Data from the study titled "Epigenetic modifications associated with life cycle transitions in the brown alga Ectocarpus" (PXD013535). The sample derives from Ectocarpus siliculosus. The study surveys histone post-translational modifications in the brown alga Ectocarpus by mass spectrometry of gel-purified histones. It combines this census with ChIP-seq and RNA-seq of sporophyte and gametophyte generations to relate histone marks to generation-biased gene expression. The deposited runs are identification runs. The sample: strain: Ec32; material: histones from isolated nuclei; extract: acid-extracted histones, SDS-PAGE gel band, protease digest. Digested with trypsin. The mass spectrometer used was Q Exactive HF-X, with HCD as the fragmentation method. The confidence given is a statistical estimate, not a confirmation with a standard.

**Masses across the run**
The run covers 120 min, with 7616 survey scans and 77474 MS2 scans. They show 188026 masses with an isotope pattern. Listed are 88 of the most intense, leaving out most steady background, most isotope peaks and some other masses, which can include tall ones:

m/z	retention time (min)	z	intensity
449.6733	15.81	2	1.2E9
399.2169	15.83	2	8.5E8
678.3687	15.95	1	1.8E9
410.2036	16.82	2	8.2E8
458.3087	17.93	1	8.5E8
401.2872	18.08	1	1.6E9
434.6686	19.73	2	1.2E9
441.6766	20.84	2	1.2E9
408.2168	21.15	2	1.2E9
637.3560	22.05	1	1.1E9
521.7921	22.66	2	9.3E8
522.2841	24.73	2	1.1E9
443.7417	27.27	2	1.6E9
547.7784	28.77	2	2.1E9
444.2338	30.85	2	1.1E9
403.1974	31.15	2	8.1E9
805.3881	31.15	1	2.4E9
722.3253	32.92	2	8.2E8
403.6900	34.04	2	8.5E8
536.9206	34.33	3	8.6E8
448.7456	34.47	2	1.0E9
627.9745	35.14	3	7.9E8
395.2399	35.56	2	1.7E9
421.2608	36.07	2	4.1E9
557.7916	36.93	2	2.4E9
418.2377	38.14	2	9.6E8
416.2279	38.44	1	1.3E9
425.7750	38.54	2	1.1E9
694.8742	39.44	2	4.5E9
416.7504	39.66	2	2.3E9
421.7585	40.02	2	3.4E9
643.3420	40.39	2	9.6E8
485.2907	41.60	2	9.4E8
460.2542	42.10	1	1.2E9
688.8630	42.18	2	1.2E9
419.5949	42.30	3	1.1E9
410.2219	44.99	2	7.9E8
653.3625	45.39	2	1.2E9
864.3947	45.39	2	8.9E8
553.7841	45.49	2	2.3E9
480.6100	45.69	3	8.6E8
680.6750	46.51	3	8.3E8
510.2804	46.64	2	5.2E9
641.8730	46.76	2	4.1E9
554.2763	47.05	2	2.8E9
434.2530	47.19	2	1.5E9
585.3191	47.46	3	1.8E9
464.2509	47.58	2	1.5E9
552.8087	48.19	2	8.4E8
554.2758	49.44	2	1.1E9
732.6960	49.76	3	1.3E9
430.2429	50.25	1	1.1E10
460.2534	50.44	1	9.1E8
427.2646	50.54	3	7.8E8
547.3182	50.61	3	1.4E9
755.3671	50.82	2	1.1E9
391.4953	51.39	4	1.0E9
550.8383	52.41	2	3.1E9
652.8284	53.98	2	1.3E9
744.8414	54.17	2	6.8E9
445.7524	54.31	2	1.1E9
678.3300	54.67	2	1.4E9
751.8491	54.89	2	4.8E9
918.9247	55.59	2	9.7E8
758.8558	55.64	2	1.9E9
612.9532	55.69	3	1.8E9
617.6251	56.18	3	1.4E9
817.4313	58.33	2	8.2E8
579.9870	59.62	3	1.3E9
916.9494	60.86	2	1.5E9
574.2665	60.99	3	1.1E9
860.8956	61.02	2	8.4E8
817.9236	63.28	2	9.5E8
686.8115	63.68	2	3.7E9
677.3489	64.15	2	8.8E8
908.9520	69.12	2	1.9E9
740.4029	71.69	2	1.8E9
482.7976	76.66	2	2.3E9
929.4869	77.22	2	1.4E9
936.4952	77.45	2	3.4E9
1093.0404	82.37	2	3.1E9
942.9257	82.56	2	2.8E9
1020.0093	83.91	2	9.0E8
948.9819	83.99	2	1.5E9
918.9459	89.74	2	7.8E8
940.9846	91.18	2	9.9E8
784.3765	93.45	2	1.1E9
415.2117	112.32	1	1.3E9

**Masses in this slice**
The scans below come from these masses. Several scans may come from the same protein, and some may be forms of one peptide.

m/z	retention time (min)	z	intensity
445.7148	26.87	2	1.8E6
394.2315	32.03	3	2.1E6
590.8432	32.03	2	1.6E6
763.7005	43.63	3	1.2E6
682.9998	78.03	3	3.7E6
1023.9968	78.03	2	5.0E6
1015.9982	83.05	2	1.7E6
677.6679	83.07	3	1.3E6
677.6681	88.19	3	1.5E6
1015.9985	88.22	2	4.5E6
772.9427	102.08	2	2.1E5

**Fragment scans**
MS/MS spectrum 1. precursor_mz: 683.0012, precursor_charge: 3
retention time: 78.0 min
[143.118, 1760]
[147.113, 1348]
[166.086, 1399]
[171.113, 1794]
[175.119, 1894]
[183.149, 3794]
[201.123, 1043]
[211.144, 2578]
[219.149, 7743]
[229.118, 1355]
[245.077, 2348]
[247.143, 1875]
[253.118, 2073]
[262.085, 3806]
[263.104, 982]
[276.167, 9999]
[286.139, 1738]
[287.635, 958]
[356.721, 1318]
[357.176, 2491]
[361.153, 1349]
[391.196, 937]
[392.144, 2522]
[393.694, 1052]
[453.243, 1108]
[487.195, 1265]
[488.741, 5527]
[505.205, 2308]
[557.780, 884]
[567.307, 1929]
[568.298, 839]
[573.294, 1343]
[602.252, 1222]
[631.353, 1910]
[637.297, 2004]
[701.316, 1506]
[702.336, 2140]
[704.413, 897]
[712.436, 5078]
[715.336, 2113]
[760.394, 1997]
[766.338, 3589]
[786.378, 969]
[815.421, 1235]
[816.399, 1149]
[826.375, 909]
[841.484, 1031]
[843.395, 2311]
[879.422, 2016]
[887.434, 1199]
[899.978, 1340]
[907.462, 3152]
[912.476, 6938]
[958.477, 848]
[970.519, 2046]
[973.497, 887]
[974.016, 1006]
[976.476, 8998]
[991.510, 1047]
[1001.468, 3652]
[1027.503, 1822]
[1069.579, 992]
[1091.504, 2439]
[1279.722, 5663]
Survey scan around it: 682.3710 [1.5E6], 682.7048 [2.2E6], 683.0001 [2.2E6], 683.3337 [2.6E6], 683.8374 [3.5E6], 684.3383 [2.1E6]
Peak annotations: 175.119: y1 +R, 276.167: y2 +T, 391.196: y3 +D, 637.297: y5 +M[Oxidation]V, 766.338: y6 +E, 879.422: y7 +L, 976.476: y8 +P, 488.741: y8 2+, 1091.504: y9 +D, 262.085: b2 +NM[Oxidation], 361.153: b3 +V, 505.205: b5 +GS, 602.252: b6 +P, 715.336: b7 +I, 786.378: b8 +A, 843.395: b9 +G, 573.294: y5-CH4SO, 702.336: y6-CH4SO, 815.421: y7-CH4SO, 912.476: y8-CH4SO, 1027.503: y9-CH4SO, 487.195: b5-H2O, 826.375: b9-NH3, 286.139: int GLD, 357.176: int AGLD, 701.316: int PLEM[Oxidation]VD
Plausible peptides:
* NM[Oxidation]VGSPIAGLDPLEM[Oxidation]VDTR 0.99
Further peaks fit a co-eluting peptide: VFDEFKPLVEEPQNLIK, charge 3, m/z 682.37; its peaks: 147.113: y1, 247.143: b2, 712.436: y6, 970.519: y8, 1069.579: y9, 1279.722: y11

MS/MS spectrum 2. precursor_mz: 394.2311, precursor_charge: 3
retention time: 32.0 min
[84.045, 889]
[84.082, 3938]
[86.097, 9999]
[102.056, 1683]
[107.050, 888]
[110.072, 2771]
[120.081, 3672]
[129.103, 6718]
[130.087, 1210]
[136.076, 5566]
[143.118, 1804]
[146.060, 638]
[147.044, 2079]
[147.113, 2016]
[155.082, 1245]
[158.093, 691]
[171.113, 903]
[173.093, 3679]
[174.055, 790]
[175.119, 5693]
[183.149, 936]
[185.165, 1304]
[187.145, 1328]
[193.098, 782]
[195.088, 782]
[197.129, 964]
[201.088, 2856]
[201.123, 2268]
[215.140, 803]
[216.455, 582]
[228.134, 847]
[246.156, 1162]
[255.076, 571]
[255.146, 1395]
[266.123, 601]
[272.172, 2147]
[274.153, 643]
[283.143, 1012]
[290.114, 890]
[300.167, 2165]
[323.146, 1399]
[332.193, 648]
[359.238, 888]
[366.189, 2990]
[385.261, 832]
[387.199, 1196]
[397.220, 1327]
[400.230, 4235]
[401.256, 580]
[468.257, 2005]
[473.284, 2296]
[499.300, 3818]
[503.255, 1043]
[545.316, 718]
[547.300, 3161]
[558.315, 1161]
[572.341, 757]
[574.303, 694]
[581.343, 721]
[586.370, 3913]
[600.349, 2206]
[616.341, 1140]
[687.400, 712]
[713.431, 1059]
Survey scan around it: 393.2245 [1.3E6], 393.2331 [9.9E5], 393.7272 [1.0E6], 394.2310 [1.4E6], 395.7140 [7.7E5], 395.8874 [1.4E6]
Peak annotations: 175.119: y1 +R, 272.172: y2 +P, 499.300: y4 +NL, 600.349: y5 +T, 713.431: y6 +L, 300.167: b3 +KGN, 397.220: b4 +P, 468.257: b5 +A, 581.343: b6 +L, 158.093: y1-NH3, 255.146: y2-NH3, 283.143: b3-NH3, 84.082: imm K-NH3, 86.097: imm L/I
Plausible peptides:
* KGNPALTNLPR 0.99

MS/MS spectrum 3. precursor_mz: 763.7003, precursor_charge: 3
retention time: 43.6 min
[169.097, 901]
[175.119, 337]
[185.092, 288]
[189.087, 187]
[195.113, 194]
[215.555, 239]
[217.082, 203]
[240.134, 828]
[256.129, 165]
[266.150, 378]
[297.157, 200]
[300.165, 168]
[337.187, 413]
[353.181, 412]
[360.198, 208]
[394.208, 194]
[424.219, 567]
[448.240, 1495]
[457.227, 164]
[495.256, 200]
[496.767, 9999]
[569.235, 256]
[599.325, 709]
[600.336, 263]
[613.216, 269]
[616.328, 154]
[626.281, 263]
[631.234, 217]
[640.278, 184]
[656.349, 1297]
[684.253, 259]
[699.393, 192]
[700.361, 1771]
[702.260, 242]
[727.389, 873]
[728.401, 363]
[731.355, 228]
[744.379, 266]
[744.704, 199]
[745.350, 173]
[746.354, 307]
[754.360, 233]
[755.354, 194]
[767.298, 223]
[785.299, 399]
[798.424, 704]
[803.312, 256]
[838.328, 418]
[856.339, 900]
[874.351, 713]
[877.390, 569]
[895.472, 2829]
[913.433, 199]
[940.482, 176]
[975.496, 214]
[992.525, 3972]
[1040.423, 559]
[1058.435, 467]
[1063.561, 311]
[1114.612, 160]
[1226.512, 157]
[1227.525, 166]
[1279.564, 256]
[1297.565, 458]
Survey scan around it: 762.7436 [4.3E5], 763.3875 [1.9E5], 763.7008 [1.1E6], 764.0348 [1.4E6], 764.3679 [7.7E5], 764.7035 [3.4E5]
Peak annotations: 877.390: y9, 913.433: b9, 457.227: b9 2+
Plausible peptides:
* RPNLSSGNSVEGTLGESGADVDK 0.45

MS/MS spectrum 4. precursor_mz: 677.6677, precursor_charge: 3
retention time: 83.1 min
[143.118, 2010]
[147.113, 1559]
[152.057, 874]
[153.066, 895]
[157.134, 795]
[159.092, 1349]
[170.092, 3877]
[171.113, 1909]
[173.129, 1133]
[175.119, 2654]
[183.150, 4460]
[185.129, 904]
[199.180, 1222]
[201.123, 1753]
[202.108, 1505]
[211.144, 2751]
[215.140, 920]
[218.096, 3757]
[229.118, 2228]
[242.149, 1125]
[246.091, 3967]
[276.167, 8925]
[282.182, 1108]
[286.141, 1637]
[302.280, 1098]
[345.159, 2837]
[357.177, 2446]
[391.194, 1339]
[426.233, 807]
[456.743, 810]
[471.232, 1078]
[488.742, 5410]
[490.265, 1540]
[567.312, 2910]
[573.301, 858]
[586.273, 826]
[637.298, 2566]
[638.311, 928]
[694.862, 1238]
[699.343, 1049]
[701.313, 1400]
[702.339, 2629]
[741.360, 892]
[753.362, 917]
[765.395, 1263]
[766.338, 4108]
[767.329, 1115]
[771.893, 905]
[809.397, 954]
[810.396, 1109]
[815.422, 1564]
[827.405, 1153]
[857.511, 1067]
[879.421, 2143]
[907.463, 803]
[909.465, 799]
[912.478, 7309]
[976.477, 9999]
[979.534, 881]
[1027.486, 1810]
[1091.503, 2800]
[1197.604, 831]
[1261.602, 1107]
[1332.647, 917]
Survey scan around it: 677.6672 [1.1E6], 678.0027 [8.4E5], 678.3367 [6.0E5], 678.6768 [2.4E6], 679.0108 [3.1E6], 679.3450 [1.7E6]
Relative to scan 1, this peptide measures about 16.00 Da lighter. Shared peaks include scan 1's y2, y3, y5, y6, y7, y8, y8 2+ and y9. Moved by the same mass: that scan's b2 to 246.091, b3 to 345.159, b7 to 699.343, b9 to 827.405.
Peak annotations: 175.119: y1 +R, 276.167: y2 +T, 391.194: y3 +D, 490.265: y4 +V, 637.298: y5 +M[Oxidation], 766.338: y6 +E, 879.421: y7 +L, 976.477: y8 +P, 488.742: y8 2+, 1091.503: y9 +D, 1261.602: y11 +GL, 1332.647: y12 +A, 771.893: y14 2+ +PI, 815.422: y15 2+ +S, 246.091: b2 +NM, 345.159: b3 +V, 586.273: b6 +GSP, 699.343: b7 +I, 827.405: b9 +AG, 573.301: y5-CH4SO, 702.339: y6-CH4SO, 912.478: y8-CH4SO, 456.743: y8-CH4SO 2+, 1197.604: y11-CH4SO, 753.362: b8-NH3, 809.397: b9-H2O, 218.096: a2, 143.118: int GL-CO, 157.134: int IA-CO, 171.113: int GL, 183.150: int PI-CO, 185.129: int IA, 201.123: int LD-CO, 211.144: int PI, 229.118: int LD, 242.149: int IAG, 282.182: int PIA, 286.141: int GLD, 357.177: int AGLD, 567.312: int PIAGLD, 701.313: int PLEM[Oxidation]VD
Plausible peptides:
* NMVGSPIAGLDPLEM[Oxidation]VDTR 0.99

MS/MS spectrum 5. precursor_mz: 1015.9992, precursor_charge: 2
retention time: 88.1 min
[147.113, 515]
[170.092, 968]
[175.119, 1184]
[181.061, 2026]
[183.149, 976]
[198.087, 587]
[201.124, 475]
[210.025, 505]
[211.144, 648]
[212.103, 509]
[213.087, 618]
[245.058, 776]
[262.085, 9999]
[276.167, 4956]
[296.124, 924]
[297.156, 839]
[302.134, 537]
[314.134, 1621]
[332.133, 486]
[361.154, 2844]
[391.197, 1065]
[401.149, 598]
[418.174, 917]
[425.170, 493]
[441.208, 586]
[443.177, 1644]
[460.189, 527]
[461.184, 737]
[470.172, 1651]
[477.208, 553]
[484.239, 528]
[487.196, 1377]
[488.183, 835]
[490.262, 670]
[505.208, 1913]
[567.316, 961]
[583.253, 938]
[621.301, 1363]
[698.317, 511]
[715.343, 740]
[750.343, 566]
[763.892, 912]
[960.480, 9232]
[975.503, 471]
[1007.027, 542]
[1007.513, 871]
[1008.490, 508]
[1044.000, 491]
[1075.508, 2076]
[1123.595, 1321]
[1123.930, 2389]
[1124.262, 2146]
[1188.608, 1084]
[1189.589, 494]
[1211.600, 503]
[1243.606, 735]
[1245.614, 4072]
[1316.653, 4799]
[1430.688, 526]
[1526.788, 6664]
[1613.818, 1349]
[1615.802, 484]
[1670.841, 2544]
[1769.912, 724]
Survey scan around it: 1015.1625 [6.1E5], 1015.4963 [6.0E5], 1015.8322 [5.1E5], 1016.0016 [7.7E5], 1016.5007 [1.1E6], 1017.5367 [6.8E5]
The same neutral mass as scan 4, at another charge, but 5 min later. A modification may sit on another residue here, which would move the fragments between the two sites. Recurring here: that scan's y1, y2, y3 and y4.
Peak annotations: 175.119: y1 +R, 276.167: y2 +T, 391.197: y3 +D, 490.262: y4 +V, 621.301: y5 +M, 750.343: y6 +E, 960.480: y8 +PL, 1075.508: y9 +D, 1245.614: y11 +GL, 1316.653: y12 +A, 1526.788: y14 +PI, 763.892: y14 2+, 1613.818: y15 +S, 1670.841: y16 +G, 1769.912: y17 +V, 262.085: b2 +NM[Oxidation], 361.154: b3 +V, 418.174: b4 +G, 505.208: b5 +S, 715.343: b7 +PI, 198.087: b2-CH4SO, 245.058: b2-NH3, 297.156: b3-CH4SO, 401.149: b4-NH3, 441.208: b5-CH4SO, 487.196: b5-H2O, 488.183: b5-NH3, 698.317: b7-NH3, 1007.513: b11-CH4SO, 183.149: int PI-CO, 211.144: int PI, 213.087: int DP, 567.316: int PIAGLD
Plausible peptides:
* NM[Oxidation]VGSPIAGLDPLEMVDTR 0.99

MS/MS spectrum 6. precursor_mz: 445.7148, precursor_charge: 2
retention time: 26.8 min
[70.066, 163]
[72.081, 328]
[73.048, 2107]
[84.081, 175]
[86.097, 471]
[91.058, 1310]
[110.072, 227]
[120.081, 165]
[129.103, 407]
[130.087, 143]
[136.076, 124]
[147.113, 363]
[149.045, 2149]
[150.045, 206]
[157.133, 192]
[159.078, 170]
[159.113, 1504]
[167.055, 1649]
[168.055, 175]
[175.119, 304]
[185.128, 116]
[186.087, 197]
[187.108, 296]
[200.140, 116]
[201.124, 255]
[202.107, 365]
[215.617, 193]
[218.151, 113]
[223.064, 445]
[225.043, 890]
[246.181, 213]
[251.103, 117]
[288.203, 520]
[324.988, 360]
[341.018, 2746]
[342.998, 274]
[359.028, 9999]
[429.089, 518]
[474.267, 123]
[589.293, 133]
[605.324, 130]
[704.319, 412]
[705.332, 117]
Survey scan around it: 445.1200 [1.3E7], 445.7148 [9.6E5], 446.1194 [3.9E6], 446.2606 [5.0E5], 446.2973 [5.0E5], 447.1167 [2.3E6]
Peak annotations: 175.119: y1 +R, 288.203: y2 +I, 474.267: y4 +AD, 589.293: y5 +D, 704.319: y6 +D, 187.108: b2 +SV, 159.113: a2, 72.081: imm V, 86.097: imm L/I
Plausible peptides:
* SVDDADIR 0.80

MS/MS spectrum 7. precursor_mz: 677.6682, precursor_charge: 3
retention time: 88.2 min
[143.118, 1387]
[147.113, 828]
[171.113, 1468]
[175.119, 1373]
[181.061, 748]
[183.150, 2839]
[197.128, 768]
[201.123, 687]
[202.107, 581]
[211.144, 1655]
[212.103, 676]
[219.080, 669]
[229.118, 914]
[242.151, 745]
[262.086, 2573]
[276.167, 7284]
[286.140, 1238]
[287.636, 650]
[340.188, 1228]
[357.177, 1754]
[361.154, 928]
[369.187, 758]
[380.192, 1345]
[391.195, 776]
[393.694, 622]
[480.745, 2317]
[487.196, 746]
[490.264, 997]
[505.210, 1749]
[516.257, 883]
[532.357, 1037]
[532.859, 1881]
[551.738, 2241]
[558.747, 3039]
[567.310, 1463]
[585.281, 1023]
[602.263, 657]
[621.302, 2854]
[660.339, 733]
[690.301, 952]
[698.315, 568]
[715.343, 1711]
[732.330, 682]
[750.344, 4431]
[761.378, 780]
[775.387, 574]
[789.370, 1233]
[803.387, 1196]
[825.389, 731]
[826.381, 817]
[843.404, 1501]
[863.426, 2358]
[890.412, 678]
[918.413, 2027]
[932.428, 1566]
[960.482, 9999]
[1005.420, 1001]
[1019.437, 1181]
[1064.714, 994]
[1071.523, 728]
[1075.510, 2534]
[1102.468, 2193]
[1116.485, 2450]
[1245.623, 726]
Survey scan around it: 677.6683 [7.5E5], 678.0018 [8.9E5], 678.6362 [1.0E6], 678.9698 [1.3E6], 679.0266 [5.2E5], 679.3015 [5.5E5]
The same neutral mass as scan 5, in a different charge state and at about the same time. The peaks in common include that scan's y2, y3, y4, y5, y6, y8, y9 and y11.
Peak annotations: 175.119: y1 +R, 276.167: y2 +T, 391.195: y3 +D, 490.264: y4 +V, 621.302: y5 +M, 750.344: y6 +E, 863.426: y7 +L, 960.482: y8 +P, 480.745: y8 2+, 1075.510: y9 +D, 1245.623: y11 +GL, 262.086: b2 +NM[Oxidation], 361.154: b3 +V, 505.210: b5 +GS, 602.263: b6 +P, 715.343: b7 +I, 843.404: b9 +AG, 1071.523: b11 +LD, 732.330: y6-H2O, 487.196: b5-H2O, 698.315: b7-NH3, 825.389: b9-H2O, 826.381: b9-NH3, 143.118: int GL-CO, 171.113: int GL, 183.150: int PI-CO, 201.123: int LD-CO, 211.144: int PI, 229.118: int LD, 242.151: int IAG, 286.140: int GLD, 340.188: int PLE, 357.177: int AGLD, 567.310: int PIAGLD
Plausible peptides:
* NM[Oxidation]VGSPIAGLDPLEMVDTR 0.99

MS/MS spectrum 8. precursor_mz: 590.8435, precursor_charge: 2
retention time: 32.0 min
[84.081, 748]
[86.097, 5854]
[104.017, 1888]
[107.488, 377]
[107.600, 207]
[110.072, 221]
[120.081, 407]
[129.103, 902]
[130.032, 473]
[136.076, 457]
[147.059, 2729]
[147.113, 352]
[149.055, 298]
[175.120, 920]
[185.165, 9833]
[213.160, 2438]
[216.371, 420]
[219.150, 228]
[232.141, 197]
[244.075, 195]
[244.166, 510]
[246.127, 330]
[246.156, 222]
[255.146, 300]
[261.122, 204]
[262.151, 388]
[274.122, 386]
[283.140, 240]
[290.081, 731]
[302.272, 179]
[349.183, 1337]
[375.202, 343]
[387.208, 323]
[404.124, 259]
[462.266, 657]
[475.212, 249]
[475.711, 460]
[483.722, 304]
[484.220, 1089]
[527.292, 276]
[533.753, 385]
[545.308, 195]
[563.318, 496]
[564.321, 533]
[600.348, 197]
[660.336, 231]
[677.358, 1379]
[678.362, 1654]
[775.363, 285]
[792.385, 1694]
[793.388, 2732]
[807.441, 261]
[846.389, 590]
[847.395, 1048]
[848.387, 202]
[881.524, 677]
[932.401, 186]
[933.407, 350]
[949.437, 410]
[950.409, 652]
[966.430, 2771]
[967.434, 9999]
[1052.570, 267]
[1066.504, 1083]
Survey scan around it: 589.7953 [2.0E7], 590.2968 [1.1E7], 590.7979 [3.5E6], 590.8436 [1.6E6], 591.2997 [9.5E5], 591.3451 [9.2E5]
Peak annotations: 175.120: y1 +R, 600.348: y5, 881.524: y8 +PAL, 1052.570: y10 +GN, 255.146: y2-NH3, 283.140: b3-NH3, 564.321: b6-NH3, 84.081: imm K-NH3, 86.097: imm L/I
Plausible peptides:
* KGNPALTNLPR 0.90

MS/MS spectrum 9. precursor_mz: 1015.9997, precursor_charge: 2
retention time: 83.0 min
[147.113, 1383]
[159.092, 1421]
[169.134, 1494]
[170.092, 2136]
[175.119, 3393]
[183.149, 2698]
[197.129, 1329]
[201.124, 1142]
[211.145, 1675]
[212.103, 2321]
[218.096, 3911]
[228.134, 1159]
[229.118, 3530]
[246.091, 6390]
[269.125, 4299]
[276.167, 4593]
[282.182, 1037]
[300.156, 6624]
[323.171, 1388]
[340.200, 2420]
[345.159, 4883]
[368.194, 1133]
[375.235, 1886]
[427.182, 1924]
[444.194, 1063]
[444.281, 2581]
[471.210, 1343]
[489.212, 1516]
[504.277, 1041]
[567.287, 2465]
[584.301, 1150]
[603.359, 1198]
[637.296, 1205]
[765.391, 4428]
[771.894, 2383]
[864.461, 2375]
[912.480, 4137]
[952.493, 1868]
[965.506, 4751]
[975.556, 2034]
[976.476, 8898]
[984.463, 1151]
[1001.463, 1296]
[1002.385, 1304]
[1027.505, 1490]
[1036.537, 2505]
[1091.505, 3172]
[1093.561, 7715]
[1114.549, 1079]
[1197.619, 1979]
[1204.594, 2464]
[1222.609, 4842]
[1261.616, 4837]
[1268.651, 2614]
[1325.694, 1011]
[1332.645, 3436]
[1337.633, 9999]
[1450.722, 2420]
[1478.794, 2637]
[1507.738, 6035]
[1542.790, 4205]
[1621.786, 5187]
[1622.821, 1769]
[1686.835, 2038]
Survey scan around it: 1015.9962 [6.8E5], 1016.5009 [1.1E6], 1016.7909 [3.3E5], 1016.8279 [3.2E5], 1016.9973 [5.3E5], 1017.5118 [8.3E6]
The same neutral mass as scan 4, at another charge and at about the same time. Shared peaks include scan 4's y1, y2, y5, y8, y9, y11, y12 and y14 2+.
Peak annotations: 175.119: y1 +R, 276.167: y2 +T, 637.296: y5 +M[Oxidation]VD, 976.476: y8 +PLE, 1091.505: y9 +D, 1204.594: y10 +L, 1261.616: y11 +G, 1332.645: y12 +A, 1542.790: y14 +PI, 771.894: y14 2+, 1686.835: y16 +GS, 246.091: b2 +NM, 345.159: b3 +V, 489.212: b5 +GS, 912.480: y8-CH4SO, 1027.505: y9-CH4SO, 1197.619: y11-CH4SO, 1268.651: y12-CH4SO, 1478.794: y14-CH4SO, 218.096: a2, 282.182: int PIA
Plausible peptides:
* NMVGSPIAGLDPLEM[Oxidation]VDTR 0.99

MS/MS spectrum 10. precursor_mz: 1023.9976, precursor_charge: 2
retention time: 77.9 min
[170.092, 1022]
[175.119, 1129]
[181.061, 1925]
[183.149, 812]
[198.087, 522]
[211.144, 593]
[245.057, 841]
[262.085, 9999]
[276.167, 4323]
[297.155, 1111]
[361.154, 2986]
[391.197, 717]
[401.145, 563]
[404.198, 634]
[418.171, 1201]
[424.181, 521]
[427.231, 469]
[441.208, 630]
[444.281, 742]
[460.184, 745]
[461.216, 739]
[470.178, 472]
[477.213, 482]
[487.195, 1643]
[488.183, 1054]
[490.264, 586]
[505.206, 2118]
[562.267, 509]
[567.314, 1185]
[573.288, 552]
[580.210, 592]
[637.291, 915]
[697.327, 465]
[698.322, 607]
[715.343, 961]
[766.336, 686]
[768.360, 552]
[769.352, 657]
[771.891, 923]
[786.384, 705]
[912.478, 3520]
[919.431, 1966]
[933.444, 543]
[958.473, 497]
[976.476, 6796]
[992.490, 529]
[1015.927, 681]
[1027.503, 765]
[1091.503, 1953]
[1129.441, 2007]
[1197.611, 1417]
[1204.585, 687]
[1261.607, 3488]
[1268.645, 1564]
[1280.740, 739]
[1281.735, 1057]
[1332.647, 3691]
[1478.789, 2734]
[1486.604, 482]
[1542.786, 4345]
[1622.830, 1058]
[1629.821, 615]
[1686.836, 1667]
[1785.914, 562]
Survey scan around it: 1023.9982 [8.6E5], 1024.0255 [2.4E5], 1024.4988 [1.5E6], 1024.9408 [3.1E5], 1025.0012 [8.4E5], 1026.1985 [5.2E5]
The same neutral mass as scan 1, in a different charge state and at about the same time. Shared peaks include that scan's b8, y1, y2, y3, y5, y6, y8 and y9.
Peak annotations: 175.119: y1 +R, 276.167: y2 +T, 391.197: y3 +D, 490.264: y4 +V, 637.291: y5 +M[Oxidation], 766.336: y6 +E, 976.476: y8 +PL, 1091.503: y9 +D, 1204.585: y10 +L, 1261.607: y11 +G, 1332.647: y12 +A, 1542.786: y14 +PI, 771.891: y14 2+, 1629.821: y15 +S, 1686.836: y16 +G, 1785.914: y17 +V, 262.085: b2 +NM[Oxidation], 361.154: b3 +V, 418.171: b4 +G, 505.206: b5 +S, 715.343: b7 +PI, 786.384: b8 +A, 912.478: y8-CH4SO, 958.473: y8-H2O, 1027.503: y9-CH4SO, 1197.611: y11-CH4SO, 1268.645: y12-CH4SO, 1478.789: y14-CH4SO, 1622.830: y16-CH4SO, 198.087: b2-CH4SO, 245.057: b2-NH3, 297.155: b3-CH4SO, 401.145: b4-NH3, 441.208: b5-CH4SO, 487.195: b5-H2O, 488.183: b5-NH3, 697.327: b7-H2O, 698.322: b7-NH3, 768.360: b8-H2O, 769.352: b8-NH3, 477.213: a5, 183.149: int PI-CO, 211.144: int PI, 567.314: int PIAGLD
Plausible peptides:
* NM[Oxidation]VGSPIAGLDPLEM[Oxidation]VDTR 0.99

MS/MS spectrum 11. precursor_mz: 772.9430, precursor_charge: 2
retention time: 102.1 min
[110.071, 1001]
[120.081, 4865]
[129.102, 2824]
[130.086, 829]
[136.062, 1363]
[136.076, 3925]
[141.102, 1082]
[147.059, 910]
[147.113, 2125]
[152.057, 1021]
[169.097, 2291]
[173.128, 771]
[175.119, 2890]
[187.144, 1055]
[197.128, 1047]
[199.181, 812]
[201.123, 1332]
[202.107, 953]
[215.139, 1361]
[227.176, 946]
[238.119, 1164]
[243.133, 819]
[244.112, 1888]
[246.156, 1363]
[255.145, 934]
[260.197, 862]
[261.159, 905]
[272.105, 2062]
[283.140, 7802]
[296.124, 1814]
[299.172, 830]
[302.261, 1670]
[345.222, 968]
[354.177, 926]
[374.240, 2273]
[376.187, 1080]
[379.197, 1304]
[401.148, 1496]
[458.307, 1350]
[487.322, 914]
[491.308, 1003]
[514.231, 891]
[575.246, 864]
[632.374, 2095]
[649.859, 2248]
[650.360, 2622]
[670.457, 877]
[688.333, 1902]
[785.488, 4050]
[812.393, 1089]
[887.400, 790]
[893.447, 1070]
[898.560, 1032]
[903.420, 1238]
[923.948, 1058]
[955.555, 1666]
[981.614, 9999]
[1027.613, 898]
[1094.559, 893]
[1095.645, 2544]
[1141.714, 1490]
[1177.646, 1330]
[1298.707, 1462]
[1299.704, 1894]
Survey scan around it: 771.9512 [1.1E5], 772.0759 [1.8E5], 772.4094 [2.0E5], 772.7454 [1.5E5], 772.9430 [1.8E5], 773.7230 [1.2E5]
Peak annotations: 175.119: y1 +R, 246.156: y2 +A, 345.222: y3 +V, 458.307: y4 +L, 670.457: y6 +LV, 785.488: y7 +D, 981.614: y9 +PV, 491.308: y9 2+, 1095.645: y10 +N, 632.374: y12 2+ +PA, 379.197: b4, 283.140: int PAN, 354.177: int APAN
Plausible peptides:
* [Gln->pyro-Glu]-QVAPANPVDLVLVAR 0.99

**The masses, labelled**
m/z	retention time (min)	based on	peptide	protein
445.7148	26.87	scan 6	SVDDADIR (uncertain)	Ferredoxin--nitrite reductase, chloroplastic (D7FVZ4), if the peptide is right
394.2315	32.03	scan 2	KGNPALTNLPR	Ferredoxin--nitrite reductase, chloroplastic (D7FVZ4)
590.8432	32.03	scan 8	KGNPALTNLPR	Ferredoxin--nitrite reductase, chloroplastic (D7FVZ4)
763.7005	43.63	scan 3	RPNLSSGNSVEGTLGESGADVDK (only a guess)	Sepiapterin reductase (D7FQR4), if the peptide is right
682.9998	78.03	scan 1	NM[Oxidation]VGSPIAGLDPLEM[Oxidation]VDTR	Ferredoxin--nitrite reductase, chloroplastic (D7FVZ4)
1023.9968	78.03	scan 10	NM[Oxidation]VGSPIAGLDPLEM[Oxidation]VDTR	Ferredoxin--nitrite reductase, chloroplastic (D7FVZ4)
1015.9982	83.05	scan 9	NMVGSPIAGLDPLEM[Oxidation]VDTR	Ferredoxin--nitrite reductase, chloroplastic (D7FVZ4)
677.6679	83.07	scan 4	NMVGSPIAGLDPLEM[Oxidation]VDTR	Ferredoxin--nitrite reductase, chloroplastic (D7FVZ4)
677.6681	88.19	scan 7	NM[Oxidation]VGSPIAGLDPLEMVDTR	Ferredoxin--nitrite reductase, chloroplastic (D7FVZ4)
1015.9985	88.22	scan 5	NM[Oxidation]VGSPIAGLDPLEMVDTR	Ferredoxin--nitrite reductase, chloroplastic (D7FVZ4)
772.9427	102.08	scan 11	[Gln->pyro-Glu]-QVAPANPVDLVLVAR	Sepiapterin reductase (D7FQR4)

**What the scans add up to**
- Scans 1, 2, 4, 5, 7, 8, 9 and 10: 2 peptides of Ferredoxin--nitrite reductase, chloroplastic (Esi_0003_0129, D7FVZ4). These scans cover residues 258-276 and 291-301 of its 645 residues. Scan 6 may belong here too.